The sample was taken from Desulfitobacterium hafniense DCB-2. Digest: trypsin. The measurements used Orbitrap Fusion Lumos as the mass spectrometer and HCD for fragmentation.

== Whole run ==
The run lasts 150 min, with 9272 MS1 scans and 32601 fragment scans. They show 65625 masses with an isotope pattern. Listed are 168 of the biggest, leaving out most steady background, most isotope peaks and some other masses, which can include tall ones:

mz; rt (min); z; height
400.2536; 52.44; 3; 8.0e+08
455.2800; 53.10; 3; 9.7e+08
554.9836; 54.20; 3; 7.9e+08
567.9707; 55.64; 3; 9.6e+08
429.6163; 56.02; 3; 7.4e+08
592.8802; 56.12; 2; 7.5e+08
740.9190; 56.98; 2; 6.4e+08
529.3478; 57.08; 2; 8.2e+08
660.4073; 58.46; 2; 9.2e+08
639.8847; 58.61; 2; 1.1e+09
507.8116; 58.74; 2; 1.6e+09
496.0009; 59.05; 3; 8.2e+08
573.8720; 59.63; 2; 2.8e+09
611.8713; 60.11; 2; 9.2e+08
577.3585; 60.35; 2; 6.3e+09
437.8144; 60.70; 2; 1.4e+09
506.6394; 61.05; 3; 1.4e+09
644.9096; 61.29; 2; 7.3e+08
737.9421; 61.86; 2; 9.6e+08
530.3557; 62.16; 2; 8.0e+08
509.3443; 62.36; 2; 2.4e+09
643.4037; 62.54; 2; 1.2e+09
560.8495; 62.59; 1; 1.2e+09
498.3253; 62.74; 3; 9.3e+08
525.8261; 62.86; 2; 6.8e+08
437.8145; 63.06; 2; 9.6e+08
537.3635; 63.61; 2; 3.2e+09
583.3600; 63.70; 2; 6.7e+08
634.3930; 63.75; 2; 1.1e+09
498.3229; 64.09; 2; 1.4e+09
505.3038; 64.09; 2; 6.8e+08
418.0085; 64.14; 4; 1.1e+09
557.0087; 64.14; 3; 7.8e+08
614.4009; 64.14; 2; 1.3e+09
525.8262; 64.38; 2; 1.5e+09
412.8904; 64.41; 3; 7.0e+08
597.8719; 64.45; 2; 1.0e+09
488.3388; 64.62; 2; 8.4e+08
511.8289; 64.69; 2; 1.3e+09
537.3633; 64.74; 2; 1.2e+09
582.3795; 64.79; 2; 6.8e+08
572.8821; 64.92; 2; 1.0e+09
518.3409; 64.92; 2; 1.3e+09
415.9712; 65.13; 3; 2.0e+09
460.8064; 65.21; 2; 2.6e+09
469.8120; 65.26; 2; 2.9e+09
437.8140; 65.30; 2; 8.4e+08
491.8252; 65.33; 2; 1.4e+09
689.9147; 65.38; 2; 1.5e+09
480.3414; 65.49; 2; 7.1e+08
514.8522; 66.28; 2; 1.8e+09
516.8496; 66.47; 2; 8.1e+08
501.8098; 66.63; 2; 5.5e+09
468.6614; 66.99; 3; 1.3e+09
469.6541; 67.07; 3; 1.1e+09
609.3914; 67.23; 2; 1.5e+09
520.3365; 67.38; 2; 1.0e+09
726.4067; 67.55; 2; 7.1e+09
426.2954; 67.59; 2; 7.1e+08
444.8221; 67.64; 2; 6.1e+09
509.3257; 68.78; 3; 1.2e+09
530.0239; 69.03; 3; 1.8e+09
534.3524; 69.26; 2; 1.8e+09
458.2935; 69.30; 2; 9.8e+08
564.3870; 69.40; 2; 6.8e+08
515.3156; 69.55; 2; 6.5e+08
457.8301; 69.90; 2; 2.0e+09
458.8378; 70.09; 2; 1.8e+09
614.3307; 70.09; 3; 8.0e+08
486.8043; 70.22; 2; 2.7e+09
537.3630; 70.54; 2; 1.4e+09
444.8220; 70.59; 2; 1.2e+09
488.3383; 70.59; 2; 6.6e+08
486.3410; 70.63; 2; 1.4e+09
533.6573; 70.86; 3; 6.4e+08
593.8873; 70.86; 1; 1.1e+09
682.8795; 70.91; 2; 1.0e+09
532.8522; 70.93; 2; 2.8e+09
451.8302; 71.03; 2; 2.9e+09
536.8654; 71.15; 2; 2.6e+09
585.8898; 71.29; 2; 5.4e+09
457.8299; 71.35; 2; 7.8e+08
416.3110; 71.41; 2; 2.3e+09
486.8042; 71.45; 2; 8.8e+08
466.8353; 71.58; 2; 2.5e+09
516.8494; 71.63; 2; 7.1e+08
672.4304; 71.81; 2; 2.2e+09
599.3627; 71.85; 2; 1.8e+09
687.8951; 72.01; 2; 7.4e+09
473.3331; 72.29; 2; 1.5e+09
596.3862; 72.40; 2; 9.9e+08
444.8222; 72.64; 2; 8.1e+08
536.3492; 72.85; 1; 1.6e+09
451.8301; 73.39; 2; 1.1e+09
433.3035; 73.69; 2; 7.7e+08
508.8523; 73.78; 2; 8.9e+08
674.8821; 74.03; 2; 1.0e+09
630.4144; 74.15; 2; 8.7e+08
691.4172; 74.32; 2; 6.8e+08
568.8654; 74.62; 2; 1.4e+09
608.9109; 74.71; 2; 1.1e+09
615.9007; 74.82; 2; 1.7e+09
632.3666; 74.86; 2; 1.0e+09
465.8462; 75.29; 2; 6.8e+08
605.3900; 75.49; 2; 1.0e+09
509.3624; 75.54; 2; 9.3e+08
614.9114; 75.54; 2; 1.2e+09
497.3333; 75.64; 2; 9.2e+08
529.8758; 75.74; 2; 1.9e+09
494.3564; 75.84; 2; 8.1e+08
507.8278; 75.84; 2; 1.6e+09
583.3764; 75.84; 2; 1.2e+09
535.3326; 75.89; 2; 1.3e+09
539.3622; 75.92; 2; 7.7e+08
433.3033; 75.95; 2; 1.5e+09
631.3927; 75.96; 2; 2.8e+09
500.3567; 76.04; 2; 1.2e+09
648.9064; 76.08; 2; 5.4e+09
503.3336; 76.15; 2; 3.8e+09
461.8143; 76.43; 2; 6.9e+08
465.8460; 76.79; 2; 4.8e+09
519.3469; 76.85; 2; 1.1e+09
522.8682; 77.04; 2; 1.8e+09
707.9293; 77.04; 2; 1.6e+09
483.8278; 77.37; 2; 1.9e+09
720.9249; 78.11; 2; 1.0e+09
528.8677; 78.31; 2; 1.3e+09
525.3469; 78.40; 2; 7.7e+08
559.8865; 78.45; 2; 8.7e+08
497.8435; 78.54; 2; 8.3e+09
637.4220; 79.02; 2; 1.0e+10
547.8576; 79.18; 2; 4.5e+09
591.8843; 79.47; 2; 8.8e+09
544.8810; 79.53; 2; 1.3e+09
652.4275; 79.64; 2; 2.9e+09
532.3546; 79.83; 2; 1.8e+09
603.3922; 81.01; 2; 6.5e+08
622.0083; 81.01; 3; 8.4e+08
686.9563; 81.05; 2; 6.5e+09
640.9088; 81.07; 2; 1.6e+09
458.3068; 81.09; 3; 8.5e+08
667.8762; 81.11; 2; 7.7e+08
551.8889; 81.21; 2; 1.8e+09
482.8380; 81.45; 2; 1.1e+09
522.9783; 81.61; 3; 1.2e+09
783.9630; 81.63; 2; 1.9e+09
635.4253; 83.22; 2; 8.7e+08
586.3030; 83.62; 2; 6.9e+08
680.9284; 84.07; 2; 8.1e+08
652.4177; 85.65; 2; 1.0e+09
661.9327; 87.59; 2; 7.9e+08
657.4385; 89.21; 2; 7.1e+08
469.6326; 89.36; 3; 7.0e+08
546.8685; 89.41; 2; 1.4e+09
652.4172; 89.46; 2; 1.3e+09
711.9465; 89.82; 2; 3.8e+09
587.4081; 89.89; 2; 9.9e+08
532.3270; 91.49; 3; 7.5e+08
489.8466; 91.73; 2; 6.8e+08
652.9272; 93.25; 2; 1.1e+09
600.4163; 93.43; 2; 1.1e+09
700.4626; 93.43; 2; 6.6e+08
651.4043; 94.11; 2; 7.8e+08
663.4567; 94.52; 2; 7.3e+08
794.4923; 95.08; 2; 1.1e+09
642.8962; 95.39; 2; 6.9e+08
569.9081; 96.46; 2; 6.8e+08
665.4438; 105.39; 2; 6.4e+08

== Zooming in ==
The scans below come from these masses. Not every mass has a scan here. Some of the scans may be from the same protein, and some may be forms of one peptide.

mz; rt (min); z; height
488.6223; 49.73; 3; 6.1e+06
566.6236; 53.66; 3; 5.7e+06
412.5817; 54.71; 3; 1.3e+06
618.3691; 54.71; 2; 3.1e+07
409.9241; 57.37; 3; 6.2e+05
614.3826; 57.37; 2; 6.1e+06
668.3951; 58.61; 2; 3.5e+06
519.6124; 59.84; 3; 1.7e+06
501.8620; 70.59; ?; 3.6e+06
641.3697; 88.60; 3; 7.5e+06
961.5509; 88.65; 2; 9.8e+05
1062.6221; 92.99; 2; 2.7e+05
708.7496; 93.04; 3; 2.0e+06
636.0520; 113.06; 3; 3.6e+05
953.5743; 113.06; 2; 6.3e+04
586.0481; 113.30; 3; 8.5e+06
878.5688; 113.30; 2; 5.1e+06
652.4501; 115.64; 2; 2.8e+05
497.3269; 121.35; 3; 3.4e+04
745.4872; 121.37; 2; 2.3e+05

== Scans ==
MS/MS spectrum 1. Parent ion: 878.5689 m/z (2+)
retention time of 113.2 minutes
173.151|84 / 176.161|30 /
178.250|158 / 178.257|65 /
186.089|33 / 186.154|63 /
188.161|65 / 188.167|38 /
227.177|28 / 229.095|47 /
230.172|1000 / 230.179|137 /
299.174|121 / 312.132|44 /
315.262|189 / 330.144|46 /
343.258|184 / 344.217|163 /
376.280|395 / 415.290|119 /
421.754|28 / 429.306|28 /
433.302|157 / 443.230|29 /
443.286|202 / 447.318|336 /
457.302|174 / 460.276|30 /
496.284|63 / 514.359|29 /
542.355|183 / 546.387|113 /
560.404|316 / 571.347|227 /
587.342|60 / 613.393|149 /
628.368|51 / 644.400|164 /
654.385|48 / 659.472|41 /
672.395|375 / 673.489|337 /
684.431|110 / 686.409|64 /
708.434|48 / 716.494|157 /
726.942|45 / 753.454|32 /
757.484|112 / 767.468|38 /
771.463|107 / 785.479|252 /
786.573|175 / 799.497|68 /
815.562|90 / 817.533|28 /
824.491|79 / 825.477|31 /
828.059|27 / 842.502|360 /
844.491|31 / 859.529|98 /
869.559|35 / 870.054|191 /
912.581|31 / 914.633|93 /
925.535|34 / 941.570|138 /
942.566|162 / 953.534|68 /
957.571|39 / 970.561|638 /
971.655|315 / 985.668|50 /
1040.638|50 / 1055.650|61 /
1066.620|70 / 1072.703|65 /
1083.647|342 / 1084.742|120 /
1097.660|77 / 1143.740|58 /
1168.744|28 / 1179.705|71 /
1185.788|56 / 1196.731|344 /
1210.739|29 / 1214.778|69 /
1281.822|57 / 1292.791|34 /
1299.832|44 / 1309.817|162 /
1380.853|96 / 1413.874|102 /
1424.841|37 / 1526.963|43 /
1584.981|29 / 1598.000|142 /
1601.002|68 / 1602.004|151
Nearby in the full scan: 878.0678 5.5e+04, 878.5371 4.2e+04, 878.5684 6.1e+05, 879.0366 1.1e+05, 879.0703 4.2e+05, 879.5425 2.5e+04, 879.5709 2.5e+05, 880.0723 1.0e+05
Best hit: [+229.1629]-INNTLGQILLAK[+229.1629]
Confidence: high, 99%
Ion assignments:
376.280: y1
447.318: y2
560.404: y3
673.489: y4
786.573: y5
914.633: y6
971.655: y7
1084.742: y8
1185.788: y9
1299.832: y10
1413.874: y11
343.258: b1
457.302: b2
571.347: b3
672.395: b4
785.479: b5
842.502: b6
970.561: b7
1083.647: b8
1196.731: b9
1309.817: b10
1380.853: b11
1281.822: y10-H2O
654.385: b4-H2O
767.468: b5-H2O
824.491: b6-H2O
825.477: b6-NH3
953.534: b7-NH3
1066.620: b8-NH3
1179.705: b9-NH3
1292.791: b10-NH3
315.262: a1
429.306: a2
644.400: a4
757.484: a5
942.566: a7
1055.650: a8
1168.744: a9
869.559: p-H2O++
870.054: p-NH3++
186.089: int. GQ
227.177: int. IL
229.095: int. NN
299.174: int. LGQ
312.132: int. NNT-H2O
330.144: int. NNT
443.230: int. NNTL
230.172: tag ion

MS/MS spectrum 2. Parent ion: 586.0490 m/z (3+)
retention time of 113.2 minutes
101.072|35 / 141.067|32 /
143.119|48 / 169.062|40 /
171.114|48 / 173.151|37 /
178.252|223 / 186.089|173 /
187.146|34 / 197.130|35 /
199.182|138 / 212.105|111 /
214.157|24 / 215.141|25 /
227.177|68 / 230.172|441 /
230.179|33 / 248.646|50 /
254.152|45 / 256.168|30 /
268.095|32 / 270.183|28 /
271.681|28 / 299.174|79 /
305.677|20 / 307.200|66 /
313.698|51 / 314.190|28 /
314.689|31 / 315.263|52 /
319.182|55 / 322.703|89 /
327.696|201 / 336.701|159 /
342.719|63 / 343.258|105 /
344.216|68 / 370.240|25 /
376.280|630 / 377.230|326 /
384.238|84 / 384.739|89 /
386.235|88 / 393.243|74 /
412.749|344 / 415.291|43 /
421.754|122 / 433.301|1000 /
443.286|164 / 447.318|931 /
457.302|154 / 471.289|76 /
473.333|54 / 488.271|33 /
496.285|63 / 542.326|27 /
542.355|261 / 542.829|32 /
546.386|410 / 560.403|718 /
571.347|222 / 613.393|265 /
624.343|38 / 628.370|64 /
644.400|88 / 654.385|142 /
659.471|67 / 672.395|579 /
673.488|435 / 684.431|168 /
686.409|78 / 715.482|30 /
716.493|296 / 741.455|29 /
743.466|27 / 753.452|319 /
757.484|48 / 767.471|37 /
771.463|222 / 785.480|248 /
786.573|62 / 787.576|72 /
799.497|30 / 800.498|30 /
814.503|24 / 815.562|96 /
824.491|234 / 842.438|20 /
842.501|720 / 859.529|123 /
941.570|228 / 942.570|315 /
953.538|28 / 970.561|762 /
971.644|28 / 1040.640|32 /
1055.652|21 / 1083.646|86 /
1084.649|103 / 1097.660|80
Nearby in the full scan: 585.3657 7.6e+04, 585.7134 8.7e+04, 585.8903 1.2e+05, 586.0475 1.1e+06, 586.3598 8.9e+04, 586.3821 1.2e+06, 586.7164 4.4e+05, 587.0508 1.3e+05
Same neutral mass as scan 1, in a different charge state and at about the same time. The peaks in common include scan 1's b6, b7, b8, y1, y2, y3, y4 and y5.
Best hit: [+229.1629]-INNTLGQILLAK[+229.1629]
Confidence: high, 99%
Ion assignments:
376.280: y1
447.318: y2
560.403: y3
673.488: y4
786.573: y5
343.258: b1
457.302: b2
571.347: b3
672.395: b4
785.480: b5
842.501: b6
970.561: b7
1083.646: b8
654.385: b4-H2O
767.471: b5-H2O
824.491: b6-H2O
953.538: b7-NH3
315.263: a1
644.400: a4
757.484: a5
814.503: a6
942.570: a7
1055.652: a8
143.119: int. LG-CO
171.114: int. LG
186.089: int. GQ
187.146: int. TL-CO
197.130: int. TL-H2O
199.182: int. IL-CO
215.141: int. TL
227.177: int. IL
299.174: int. LGQ
101.072: immonium Q
230.172: tag ion
1084.649: b8 13C

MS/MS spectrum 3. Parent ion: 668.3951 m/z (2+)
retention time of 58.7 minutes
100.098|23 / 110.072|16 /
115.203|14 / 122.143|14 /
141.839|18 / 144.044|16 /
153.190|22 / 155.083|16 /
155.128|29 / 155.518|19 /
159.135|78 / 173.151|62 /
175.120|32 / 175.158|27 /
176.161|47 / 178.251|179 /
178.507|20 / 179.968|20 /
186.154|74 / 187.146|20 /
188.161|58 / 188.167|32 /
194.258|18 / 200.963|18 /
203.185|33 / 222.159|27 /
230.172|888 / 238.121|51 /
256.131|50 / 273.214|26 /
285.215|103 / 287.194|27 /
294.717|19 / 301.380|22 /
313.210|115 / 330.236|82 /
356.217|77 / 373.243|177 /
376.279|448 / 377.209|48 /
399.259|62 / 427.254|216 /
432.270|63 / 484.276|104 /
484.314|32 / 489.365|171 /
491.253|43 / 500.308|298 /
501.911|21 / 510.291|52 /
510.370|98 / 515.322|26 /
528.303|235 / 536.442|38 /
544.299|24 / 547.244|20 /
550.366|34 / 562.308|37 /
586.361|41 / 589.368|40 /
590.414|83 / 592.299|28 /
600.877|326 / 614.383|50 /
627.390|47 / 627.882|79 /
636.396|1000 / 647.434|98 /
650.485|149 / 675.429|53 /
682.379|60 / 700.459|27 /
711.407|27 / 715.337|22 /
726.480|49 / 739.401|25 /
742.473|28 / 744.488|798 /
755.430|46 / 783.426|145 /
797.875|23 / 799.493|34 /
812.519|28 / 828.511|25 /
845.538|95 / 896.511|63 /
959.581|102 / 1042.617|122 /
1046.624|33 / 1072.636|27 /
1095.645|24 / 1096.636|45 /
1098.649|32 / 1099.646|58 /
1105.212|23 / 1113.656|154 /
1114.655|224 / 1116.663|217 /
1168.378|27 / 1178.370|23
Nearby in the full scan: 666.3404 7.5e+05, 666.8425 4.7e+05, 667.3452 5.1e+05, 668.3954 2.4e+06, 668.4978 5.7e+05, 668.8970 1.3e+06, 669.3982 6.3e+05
Best hit: [+229.1629]-M[+15.9949]NTPGTIK[+229.1629]
Confidence: high, 99%
Ion assignments:
376.279: y1
489.365: y2
590.414: y3
647.434: y4
744.488: y5
845.538: y6
959.581: y7
377.209: b1
491.253: b2
592.299: b3
726.480: y5-H2O
828.511: y6-NH3
427.254: b2-CH4SO
528.303: b3-CH4SO
682.379: b5-CH4SO
783.426: b6-CH4SO
896.511: b7-CH4SO
636.396: p-CH4SO++
238.121: int. TPG-H2O
256.131: int. TPG
230.172: tag ion

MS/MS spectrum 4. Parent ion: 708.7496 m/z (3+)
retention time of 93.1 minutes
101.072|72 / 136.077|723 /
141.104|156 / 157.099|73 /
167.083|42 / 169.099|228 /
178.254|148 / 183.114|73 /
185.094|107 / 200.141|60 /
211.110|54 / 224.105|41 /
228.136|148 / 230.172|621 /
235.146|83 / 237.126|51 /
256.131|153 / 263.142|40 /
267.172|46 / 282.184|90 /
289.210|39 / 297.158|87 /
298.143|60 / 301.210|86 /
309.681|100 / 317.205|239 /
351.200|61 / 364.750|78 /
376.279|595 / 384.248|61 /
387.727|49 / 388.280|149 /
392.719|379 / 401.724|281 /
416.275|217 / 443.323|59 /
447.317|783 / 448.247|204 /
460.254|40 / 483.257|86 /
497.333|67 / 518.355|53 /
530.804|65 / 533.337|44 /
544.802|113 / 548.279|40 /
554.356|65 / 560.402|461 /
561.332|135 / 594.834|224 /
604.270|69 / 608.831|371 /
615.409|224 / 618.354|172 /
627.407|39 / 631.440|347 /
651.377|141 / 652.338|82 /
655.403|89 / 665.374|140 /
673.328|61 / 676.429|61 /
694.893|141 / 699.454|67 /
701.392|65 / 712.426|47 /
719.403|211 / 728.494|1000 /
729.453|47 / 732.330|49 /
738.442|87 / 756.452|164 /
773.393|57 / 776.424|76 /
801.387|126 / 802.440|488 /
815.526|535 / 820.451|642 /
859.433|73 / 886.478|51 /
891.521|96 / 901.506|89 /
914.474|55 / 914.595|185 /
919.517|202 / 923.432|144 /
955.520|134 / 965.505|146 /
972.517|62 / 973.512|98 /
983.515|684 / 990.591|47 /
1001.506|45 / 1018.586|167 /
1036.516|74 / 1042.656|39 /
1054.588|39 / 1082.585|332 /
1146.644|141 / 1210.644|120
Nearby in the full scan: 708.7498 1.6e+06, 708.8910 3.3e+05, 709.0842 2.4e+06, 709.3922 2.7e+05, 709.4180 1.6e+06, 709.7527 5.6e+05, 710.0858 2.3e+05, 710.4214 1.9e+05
Best hit: [+229.1629]-AM[+15.9949]IGTTYVQVSPALAK[+229.1629]
Confidence: high, 99%
Ion assignments:
376.279: y1
447.317: y2
560.402: y3
631.440: y4
728.494: y5
364.750: y5++
815.526: y6
914.595: y7
1042.656: y8
301.210: b1
448.247: b2
561.332: b3
618.354: b4
719.403: b5
820.451: b6
983.515: b7
1082.585: b8
1210.644: b9
384.248: b2-CH4SO
497.333: b3-CH4SO
554.356: b4-CH4SO
655.403: b5-CH4SO
701.392: b5-H2O
756.452: b6-CH4SO
802.440: b6-H2O
919.517: b7-CH4SO
965.505: b7-H2O
1018.586: b8-CH4SO
1146.644: b9-CH4SO
533.337: a3
955.520: a7
1054.588: a8
141.104: int. PA-CO
157.099: int. SP-CO
167.083: int. SP-H2O
169.099: int. PA
185.094: int. SP
200.141: int. VQ-CO
228.136: int. VQ
235.146: int. YV-CO
256.131: int. SPA
263.142: int. YV
282.184: int. PAL
101.072: immonium Q
136.077: immonium Y
230.172: tag ion

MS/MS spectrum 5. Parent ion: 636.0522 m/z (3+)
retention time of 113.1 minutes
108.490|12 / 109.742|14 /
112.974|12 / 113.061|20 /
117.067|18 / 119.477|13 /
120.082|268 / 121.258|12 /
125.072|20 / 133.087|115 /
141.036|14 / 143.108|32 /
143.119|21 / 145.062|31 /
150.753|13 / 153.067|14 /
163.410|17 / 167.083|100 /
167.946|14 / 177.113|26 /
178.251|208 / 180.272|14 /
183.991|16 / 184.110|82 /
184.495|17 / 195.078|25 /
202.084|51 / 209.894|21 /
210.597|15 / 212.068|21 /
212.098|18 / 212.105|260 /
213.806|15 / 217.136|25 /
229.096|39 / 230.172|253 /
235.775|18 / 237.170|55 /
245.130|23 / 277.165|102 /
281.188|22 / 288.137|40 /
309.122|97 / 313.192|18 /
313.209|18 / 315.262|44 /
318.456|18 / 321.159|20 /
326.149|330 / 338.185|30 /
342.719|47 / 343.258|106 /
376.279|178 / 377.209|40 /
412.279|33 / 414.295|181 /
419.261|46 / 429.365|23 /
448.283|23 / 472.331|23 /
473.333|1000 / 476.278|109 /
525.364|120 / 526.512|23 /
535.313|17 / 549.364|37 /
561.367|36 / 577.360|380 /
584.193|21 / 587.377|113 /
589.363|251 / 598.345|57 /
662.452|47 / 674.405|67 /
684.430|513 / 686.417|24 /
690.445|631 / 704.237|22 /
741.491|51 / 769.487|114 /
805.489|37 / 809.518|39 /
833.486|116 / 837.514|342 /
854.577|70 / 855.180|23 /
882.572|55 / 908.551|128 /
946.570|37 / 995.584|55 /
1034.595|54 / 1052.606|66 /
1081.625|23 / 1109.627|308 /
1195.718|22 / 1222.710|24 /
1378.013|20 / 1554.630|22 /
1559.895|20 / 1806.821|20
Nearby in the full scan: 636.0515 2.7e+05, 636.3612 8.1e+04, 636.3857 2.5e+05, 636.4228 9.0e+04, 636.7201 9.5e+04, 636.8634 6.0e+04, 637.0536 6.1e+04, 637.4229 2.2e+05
Best hit: [+229.1629]-IAYLFASGGIPNPK[+229.1629]
Confidence: high, 99%
Ion assignments:
376.279: y1
473.333: y2
237.170: y2++
587.377: y3
684.430: y4
342.719: y4++
535.313: y9++
343.258: b1
414.295: b2
577.360: b3
690.445: b4
837.514: b5
908.551: b6
995.584: b7
1052.606: b8
1109.627: b9
1222.710: b10
419.261: y6-NH3++
1034.595: b8-H2O
315.262: a1
549.364: a3
662.452: a4
809.518: a5
117.067: int. SG-CO
145.062: int. SG
184.110: int. PN-CO
202.084: int. SGG
212.105: int. PN
120.082: immonium F
230.172: tag ion

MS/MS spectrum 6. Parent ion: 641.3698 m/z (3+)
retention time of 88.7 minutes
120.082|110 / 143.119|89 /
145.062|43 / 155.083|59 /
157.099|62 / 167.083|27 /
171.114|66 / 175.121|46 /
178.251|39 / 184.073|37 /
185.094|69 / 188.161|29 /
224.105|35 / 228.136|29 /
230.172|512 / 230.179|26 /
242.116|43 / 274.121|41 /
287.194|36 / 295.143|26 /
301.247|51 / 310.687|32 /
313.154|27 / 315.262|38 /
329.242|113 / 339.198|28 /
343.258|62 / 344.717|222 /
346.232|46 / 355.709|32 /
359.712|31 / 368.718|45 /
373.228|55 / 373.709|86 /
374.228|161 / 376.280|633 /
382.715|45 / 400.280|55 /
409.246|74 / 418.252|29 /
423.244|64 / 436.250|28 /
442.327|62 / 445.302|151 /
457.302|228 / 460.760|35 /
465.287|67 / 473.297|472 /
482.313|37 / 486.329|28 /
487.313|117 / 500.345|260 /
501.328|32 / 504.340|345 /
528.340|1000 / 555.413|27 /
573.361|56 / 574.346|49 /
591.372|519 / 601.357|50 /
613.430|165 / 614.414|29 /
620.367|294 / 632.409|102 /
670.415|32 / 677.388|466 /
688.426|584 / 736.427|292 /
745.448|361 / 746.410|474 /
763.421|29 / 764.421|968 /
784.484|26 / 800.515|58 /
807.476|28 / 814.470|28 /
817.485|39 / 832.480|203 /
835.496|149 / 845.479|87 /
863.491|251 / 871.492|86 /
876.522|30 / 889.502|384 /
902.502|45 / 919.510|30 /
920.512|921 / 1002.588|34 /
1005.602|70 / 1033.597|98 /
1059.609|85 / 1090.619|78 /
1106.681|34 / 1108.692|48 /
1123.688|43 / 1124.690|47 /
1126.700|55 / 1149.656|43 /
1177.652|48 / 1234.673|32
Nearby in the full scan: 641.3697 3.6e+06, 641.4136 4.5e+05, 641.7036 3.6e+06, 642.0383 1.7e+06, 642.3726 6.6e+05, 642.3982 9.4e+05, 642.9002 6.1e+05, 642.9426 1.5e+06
Best hit: [+229.1629]-GSVFGSVGLGSGPSQK[+229.1629]
Confidence: high, 99%
Ion assignments:
376.280: y1
504.340: y2
591.372: y3
688.426: y4
344.717: y4++
745.448: y5
373.228: y5++
832.480: y6
889.502: y7
1002.588: y8
1059.609: y9
287.194: b1
374.228: b2
473.297: b3
620.367: b4
677.388: b5
764.421: b6
863.491: b7
920.512: b8
1033.597: b9
1090.619: b10
1177.652: b11
1234.673: b12
486.329: y2-H2O
487.313: y2-NH3
573.361: y3-H2O
574.346: y3-NH3
670.415: y4-H2O
814.470: y6-H2O
871.492: y7-H2O
436.250: y7-H2O++
746.410: b6-H2O
845.479: b7-H2O
902.502: b8-H2O
346.232: a2
445.302: a3
736.427: a6
835.496: a7
1005.602: a9
1149.656: a11
143.119: int. GL-CO
145.062: int. GS
155.083: int. GP
157.099: int. VG
167.083: int. PS-H2O
171.114: int. GL
185.094: int. PS
224.105: int. SGP-H2O
228.136: int. GLG
242.116: int. SGP
295.143: int. PSQ-H2O
313.154: int. PSQ
120.082: immonium F
230.172: tag ion

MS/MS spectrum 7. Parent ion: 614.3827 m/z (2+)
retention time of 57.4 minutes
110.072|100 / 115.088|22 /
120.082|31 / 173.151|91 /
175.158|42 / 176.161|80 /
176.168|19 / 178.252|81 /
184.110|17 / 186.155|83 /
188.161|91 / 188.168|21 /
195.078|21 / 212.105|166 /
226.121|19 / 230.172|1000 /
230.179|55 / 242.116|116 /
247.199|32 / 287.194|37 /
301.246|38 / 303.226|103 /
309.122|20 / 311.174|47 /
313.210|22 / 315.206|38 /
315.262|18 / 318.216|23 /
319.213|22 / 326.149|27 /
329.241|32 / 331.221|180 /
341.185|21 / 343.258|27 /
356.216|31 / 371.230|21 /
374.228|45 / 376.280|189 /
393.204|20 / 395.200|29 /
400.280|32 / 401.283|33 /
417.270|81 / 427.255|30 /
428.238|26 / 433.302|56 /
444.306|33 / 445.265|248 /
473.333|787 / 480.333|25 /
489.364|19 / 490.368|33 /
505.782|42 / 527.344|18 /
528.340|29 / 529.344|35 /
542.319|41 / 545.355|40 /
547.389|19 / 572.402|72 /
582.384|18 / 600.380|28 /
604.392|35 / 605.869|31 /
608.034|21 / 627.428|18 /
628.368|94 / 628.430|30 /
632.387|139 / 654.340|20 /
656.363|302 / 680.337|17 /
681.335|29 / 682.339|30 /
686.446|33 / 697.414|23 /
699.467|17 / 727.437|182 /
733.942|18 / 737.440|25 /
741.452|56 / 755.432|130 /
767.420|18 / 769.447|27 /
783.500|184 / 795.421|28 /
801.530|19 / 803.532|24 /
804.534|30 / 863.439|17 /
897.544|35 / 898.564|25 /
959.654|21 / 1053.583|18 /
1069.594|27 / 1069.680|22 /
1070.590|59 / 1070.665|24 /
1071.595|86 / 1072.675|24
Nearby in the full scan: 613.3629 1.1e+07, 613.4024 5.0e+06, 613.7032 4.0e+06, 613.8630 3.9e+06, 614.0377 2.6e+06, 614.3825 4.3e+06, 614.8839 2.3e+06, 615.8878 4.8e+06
Best hit: [+229.1629]-TNPNVPK[+229.1629]
Confidence: high, 99%
Ion assignments:
376.280: y1
473.333: y2
572.402: y3
686.446: y4
783.500: y5
897.544: y6
331.221: b1
445.265: b2
542.319: b3
656.363: b4
755.432: b5
427.255: b2-H2O
428.238: b2-NH3
303.226: a1
417.270: a2
628.368: a4
727.437: a5
605.869: p-NH3++
311.174: int. PNV
326.149: int. NPN
230.172: tag ion

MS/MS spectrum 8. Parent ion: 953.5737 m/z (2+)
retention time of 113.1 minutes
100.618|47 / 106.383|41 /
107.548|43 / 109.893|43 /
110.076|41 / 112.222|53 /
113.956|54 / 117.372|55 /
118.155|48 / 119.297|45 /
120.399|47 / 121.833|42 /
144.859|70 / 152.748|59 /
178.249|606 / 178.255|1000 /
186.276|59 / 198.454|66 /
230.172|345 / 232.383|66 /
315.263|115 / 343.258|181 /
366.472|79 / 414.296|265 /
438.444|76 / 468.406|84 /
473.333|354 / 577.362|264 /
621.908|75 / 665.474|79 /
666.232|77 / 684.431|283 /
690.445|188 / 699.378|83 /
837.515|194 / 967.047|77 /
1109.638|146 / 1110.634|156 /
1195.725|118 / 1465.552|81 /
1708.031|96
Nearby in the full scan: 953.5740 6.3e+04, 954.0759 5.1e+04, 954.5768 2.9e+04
Same neutral mass as scan 5, in a different charge state and at about the same time. Recurring here: that scan's b1, b2, b3, b4, b5, b9, y2 and y4.
Best hit: [+229.1629]-IAYLFASGGIPNPK[+229.1629]
Confidence: high, 99%
Ion assignments:
473.333: y2
684.431: y4
343.258: b1
414.296: b2
577.362: b3
690.445: b4
837.515: b5
1109.638: b9
315.263: a1
230.172: tag ion
1110.634: b9 13C

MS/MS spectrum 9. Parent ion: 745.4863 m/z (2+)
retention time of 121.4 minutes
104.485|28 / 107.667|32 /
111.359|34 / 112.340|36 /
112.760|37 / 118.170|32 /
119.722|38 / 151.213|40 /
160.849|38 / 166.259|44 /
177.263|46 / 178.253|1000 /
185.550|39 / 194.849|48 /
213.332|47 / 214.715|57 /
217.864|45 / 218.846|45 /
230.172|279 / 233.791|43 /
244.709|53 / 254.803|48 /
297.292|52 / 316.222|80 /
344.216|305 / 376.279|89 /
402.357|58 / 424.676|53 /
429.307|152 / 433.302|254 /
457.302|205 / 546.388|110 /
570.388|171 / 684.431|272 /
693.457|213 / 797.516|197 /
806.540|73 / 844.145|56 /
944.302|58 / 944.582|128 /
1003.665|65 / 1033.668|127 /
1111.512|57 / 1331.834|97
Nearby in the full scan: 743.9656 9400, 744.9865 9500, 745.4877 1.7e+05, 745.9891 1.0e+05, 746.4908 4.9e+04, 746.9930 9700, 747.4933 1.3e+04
Best hit: [+229.1629]-NILNLFIGK[+229.1629]
Confidence: high, 99%
Ion assignments:
376.279: y1
433.302: y2
546.388: y3
693.457: y4
806.540: y5
1033.668: y7
344.216: b1
457.302: b2
570.388: b3
684.431: b4
797.516: b5
944.582: b6
316.222: a1
429.307: a2
230.172: tag ion

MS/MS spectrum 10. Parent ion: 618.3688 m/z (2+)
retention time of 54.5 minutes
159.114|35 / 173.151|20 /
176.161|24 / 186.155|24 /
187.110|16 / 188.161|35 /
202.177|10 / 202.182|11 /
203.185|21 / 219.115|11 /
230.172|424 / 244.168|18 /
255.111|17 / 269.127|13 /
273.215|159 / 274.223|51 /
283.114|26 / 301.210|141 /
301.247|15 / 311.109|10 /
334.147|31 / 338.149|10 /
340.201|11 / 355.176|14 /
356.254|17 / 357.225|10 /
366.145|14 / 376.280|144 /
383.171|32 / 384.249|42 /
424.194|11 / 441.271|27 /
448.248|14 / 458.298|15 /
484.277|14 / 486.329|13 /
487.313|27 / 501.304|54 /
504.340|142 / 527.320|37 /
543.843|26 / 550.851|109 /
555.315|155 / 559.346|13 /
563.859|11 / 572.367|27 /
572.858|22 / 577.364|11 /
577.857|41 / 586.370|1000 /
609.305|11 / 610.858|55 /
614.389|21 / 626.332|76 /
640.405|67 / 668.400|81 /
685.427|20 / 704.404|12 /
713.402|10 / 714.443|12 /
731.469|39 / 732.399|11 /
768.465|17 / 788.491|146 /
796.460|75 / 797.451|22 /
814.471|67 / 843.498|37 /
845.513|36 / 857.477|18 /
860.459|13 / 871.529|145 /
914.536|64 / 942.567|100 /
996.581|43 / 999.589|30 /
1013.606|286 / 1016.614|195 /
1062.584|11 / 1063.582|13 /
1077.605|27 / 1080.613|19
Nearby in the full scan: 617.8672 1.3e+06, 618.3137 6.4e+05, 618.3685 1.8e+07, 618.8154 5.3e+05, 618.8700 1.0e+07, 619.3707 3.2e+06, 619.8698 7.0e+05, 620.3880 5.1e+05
Best hit: [+229.1629]-AM[+15.9949]GNIQK[+229.1629]
Confidence: high, 98%
Ion assignments:
376.280: y1
504.340: y2
731.469: y4
788.491: y5
301.210: b1
448.248: b2
732.399: b5
860.459: b6
486.329: y2-H2O
487.313: y2-NH3
714.443: y4-NH3
871.529: y6-CH4SO
384.249: b2-CH4SO
441.271: b3-CH4SO
555.315: b4-CH4SO
668.400: b5-CH4SO
796.460: b6-CH4SO
273.215: a1
704.404: a5
586.370: p-CH4SO++
230.172: tag ion

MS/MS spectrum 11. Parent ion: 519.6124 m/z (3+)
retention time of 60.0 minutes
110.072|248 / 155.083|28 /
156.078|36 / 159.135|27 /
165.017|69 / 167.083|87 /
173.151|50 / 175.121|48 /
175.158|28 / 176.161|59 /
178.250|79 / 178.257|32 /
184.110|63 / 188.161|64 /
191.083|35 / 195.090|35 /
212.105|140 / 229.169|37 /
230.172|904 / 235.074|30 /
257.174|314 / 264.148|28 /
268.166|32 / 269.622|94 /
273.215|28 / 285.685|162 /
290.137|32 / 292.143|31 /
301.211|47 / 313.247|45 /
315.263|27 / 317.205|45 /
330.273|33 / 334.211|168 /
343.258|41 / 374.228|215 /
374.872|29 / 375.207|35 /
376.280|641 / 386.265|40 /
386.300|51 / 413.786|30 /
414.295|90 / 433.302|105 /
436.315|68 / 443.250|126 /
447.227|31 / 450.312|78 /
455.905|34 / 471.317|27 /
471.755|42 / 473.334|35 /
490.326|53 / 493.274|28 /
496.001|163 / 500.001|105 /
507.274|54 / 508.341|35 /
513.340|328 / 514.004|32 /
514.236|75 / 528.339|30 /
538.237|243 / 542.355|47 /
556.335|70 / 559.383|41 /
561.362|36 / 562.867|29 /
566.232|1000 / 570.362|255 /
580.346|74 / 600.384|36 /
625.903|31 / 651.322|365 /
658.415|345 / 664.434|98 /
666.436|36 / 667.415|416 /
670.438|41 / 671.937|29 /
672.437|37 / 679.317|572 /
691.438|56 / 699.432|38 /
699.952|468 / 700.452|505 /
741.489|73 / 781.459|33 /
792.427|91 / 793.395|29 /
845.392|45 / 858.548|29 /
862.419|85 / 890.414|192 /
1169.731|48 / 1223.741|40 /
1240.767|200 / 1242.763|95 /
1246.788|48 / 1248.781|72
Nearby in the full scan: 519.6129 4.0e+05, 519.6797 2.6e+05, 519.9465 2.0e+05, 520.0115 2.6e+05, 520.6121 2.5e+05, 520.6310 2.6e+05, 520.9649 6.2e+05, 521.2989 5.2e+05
Best hit: none found

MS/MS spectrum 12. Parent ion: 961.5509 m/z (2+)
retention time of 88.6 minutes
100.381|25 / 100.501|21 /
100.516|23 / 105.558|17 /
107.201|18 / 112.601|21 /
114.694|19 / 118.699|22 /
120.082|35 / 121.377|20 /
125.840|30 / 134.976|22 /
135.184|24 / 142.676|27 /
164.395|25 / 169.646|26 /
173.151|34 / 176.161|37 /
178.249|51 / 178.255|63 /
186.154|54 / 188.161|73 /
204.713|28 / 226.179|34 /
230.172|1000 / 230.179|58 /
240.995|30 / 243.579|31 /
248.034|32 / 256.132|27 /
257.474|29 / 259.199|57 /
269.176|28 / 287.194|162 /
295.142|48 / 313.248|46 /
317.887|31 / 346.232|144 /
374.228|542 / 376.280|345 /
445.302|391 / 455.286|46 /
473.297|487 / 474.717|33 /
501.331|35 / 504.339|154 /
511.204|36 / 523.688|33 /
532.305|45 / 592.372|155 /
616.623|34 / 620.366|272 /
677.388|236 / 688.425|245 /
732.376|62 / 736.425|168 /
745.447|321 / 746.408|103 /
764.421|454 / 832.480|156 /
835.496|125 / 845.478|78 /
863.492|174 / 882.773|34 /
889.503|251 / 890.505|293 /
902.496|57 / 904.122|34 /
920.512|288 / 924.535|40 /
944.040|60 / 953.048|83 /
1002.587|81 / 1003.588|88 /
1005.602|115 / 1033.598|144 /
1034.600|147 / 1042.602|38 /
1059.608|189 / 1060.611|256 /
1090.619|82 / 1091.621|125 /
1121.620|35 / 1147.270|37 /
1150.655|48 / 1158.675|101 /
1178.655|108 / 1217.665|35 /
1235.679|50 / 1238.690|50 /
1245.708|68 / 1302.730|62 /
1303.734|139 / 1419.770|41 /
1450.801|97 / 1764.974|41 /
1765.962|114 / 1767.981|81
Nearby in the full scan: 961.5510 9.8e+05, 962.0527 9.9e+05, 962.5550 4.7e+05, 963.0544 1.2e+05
The same neutral mass as scan 6, at another charge and at about the same time. Recurring here: that scan's y1, y2, y4, y5, y6, y7, y8 and y9.
Best hit: [+229.1629]-GSVFGSVGLGSGPSQK[+229.1629]
Confidence: high, 99%
Ion assignments:
376.280: y1
504.339: y2
688.425: y4
745.447: y5
832.480: y6
889.503: y7
1002.587: y8
1059.608: y9
1158.675: y10
1245.708: y11
1302.730: y12
287.194: b1
374.228: b2
473.297: b3
620.366: b4
677.388: b5
764.421: b6
863.492: b7
920.512: b8
1033.598: b9
1090.619: b10
455.286: b3-H2O
746.408: b6-H2O
845.478: b7-H2O
902.496: b8-H2O
259.199: a1
346.232: a2
445.302: a3
592.372: a4
736.425: a6
835.496: a7
1005.602: a9
120.082: immonium F
230.172: tag ion
1003.588: y8 13C
1034.600: b9 13C

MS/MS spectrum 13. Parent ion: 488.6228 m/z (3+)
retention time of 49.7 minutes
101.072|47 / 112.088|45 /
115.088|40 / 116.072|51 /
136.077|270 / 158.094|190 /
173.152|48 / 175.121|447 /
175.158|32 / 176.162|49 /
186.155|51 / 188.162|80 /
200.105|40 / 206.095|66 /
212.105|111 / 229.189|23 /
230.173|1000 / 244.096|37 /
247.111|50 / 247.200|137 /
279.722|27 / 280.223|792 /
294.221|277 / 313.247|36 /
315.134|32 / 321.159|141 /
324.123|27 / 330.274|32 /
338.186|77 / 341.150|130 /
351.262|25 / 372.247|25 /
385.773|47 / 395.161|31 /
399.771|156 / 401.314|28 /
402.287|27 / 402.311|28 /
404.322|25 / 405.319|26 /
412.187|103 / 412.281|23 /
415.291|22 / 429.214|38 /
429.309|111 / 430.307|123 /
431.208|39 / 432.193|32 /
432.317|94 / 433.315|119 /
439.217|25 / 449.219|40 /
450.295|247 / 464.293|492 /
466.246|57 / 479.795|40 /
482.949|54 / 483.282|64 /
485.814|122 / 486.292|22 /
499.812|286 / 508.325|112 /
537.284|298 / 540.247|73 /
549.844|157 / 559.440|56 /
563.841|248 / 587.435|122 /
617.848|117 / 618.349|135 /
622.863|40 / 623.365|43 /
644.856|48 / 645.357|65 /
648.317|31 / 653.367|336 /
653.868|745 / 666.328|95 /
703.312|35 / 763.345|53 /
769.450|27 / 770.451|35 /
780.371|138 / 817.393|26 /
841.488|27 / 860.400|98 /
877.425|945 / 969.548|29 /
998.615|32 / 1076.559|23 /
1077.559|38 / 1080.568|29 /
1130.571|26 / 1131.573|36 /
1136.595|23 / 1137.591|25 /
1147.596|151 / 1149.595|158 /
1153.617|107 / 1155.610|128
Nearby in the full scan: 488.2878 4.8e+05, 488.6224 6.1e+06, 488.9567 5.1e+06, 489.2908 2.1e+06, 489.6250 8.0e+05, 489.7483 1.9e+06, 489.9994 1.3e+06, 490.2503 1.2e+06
Best hit: [+229.1629]-K[+229.1629]PNEAQYR
Confidence: high, 99%
Ion assignments:
175.121: y1
338.186: y2
466.246: y3
537.284: y4
666.328: y5
780.371: y6
877.425: y7
439.217: y7++
587.435: b1
294.221: b1++
399.771: b3++
464.293: b4++
998.615: b5
499.812: b5++
563.841: b6++
158.094: y1-NH3
321.159: y2-NH3
449.219: y3-NH3
648.317: y5-H2O
763.345: y6-NH3
860.400: y7-NH3
559.440: a1
482.949: p-NH3+++
315.134: int. NEA
341.150: int. PNE
412.187: int. PNEA
540.247: int. PNEAQ
703.312: int. PNEAQY
101.072: immonium Q
112.088: immonium R-NH3
136.077: immonium Y
230.173: tag ion
483.282: p-NH3+++ 13C

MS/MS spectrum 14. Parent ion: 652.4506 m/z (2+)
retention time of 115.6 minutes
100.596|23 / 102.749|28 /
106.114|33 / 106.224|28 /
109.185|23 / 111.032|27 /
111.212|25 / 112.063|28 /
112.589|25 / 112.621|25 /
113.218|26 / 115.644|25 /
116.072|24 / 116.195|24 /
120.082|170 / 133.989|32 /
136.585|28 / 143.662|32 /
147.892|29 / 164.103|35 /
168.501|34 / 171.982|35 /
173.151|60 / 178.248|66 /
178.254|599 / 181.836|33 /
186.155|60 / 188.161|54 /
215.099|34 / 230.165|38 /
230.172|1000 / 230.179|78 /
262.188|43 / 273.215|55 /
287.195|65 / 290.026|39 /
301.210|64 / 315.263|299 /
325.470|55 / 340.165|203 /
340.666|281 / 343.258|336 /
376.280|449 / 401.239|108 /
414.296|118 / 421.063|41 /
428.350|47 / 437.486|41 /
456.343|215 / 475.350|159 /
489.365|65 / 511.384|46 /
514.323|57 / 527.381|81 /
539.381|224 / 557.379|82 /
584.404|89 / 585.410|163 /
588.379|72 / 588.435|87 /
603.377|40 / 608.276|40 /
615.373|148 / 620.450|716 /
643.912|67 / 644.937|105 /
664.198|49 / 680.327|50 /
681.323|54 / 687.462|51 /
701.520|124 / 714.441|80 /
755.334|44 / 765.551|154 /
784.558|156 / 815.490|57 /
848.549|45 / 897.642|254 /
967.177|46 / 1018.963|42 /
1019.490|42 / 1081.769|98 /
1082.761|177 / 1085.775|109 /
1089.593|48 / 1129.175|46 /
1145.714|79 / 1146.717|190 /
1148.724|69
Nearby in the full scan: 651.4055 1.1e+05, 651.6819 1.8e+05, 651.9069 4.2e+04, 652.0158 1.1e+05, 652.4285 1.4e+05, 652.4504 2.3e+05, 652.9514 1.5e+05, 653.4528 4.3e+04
Best hit: [+229.1629]-ILM[+15.9949]LLVK[+229.1629]
Confidence: fairly high, 85%
Ion assignments:
376.280: y1
475.350: y2
588.435: y3
701.520: y4
848.549: y5
343.258: b1
456.343: b2
603.377: b3
784.558: y5-CH4SO
897.642: y6-CH4SO
539.381: b3-CH4SO
765.551: b5-CH4SO
315.263: a1
428.350: a2
620.450: p-CH4SO++
230.172: tag ion
Likely co-fragmented peptide: [+229.1629]-GNLTVTIK[+229.1629] (2+, m/z 652.43): b2 401.239, y2 489.365, b3 514.323, b4 615.373, b5 714.441, b6 815.490

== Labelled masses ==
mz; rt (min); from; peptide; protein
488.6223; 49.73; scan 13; [+229.1629]-K[+229.1629]PNEAQYR; Adenylyltransferase (B8FU63)
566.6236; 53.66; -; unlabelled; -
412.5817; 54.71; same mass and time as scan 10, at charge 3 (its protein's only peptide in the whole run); [+229.1629]-AM[+15.9949]GNIQK[+229.1629]; Altronate dehydratase (B8FVM1) (rests on one peptide)
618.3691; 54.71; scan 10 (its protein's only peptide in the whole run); [+229.1629]-AM[+15.9949]GNIQK[+229.1629]; Altronate dehydratase (B8FVM1) (rests on one peptide)
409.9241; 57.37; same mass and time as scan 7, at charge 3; [+229.1629]-TNPNVPK[+229.1629]; Adenylyltransferase (B8FU63)
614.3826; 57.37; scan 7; [+229.1629]-TNPNVPK[+229.1629]; Adenylyltransferase (B8FU63)
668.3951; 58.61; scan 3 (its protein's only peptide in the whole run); [+229.1629]-M[+15.9949]NTPGTIK[+229.1629]; 4-alpha-glucanotransferase (B8G1G2) (rests on one peptide)
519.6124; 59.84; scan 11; unlabelled; -
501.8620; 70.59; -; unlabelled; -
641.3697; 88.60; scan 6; [+229.1629]-GSVFGSVGLGSGPSQK[+229.1629]; tRNA 2-selenouridine synthase (B8G092)
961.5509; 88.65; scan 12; [+229.1629]-GSVFGSVGLGSGPSQK[+229.1629]; tRNA 2-selenouridine synthase (B8G092)
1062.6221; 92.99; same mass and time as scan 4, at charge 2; [+229.1629]-AM[+15.9949]IGTTYVQVSPALAK[+229.1629]; tRNA 2-selenouridine synthase (B8G092)
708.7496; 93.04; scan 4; [+229.1629]-AM[+15.9949]IGTTYVQVSPALAK[+229.1629]; tRNA 2-selenouridine synthase (B8G092)
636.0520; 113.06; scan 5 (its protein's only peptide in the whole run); [+229.1629]-IAYLFASGGIPNPK[+229.1629]; DNA 3'-5' helicase (B8FV60) (rests on one peptide)
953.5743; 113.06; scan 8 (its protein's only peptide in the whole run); [+229.1629]-IAYLFASGGIPNPK[+229.1629]; DNA 3'-5' helicase (B8FV60) (rests on one peptide)
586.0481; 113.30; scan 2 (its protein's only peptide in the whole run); [+229.1629]-INNTLGQILLAK[+229.1629]; trpB (rests on one peptide)
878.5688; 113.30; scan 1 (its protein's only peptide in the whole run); [+229.1629]-INNTLGQILLAK[+229.1629]; trpB (rests on one peptide)
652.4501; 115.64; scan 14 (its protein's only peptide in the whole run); [+229.1629]-ILM[+15.9949]LLVK[+229.1629]; Transcriptional regulator, ArsR family (B8G143) (rests on one peptide)
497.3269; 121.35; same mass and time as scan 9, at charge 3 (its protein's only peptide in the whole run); [+229.1629]-NILNLFIGK[+229.1629]; Uncharacterized protein (B8FW30) (rests on one peptide)
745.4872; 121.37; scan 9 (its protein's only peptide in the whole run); [+229.1629]-NILNLFIGK[+229.1629]; Uncharacterized protein (B8FW30) (rests on one peptide)

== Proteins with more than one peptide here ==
- Scans 4, 6 and 12: 2 peptides of tRNA 2-selenouridine synthase (Dhaf_3130, B8G092). These scans cover residues 47-62 and 176-191 of its 358 residues.
- Scans 7 and 13: 2 peptides of Adenylyltransferase (Dhaf_2449, B8FU63). These scans cover residues 31-37 and 148-155 of its 289 residues.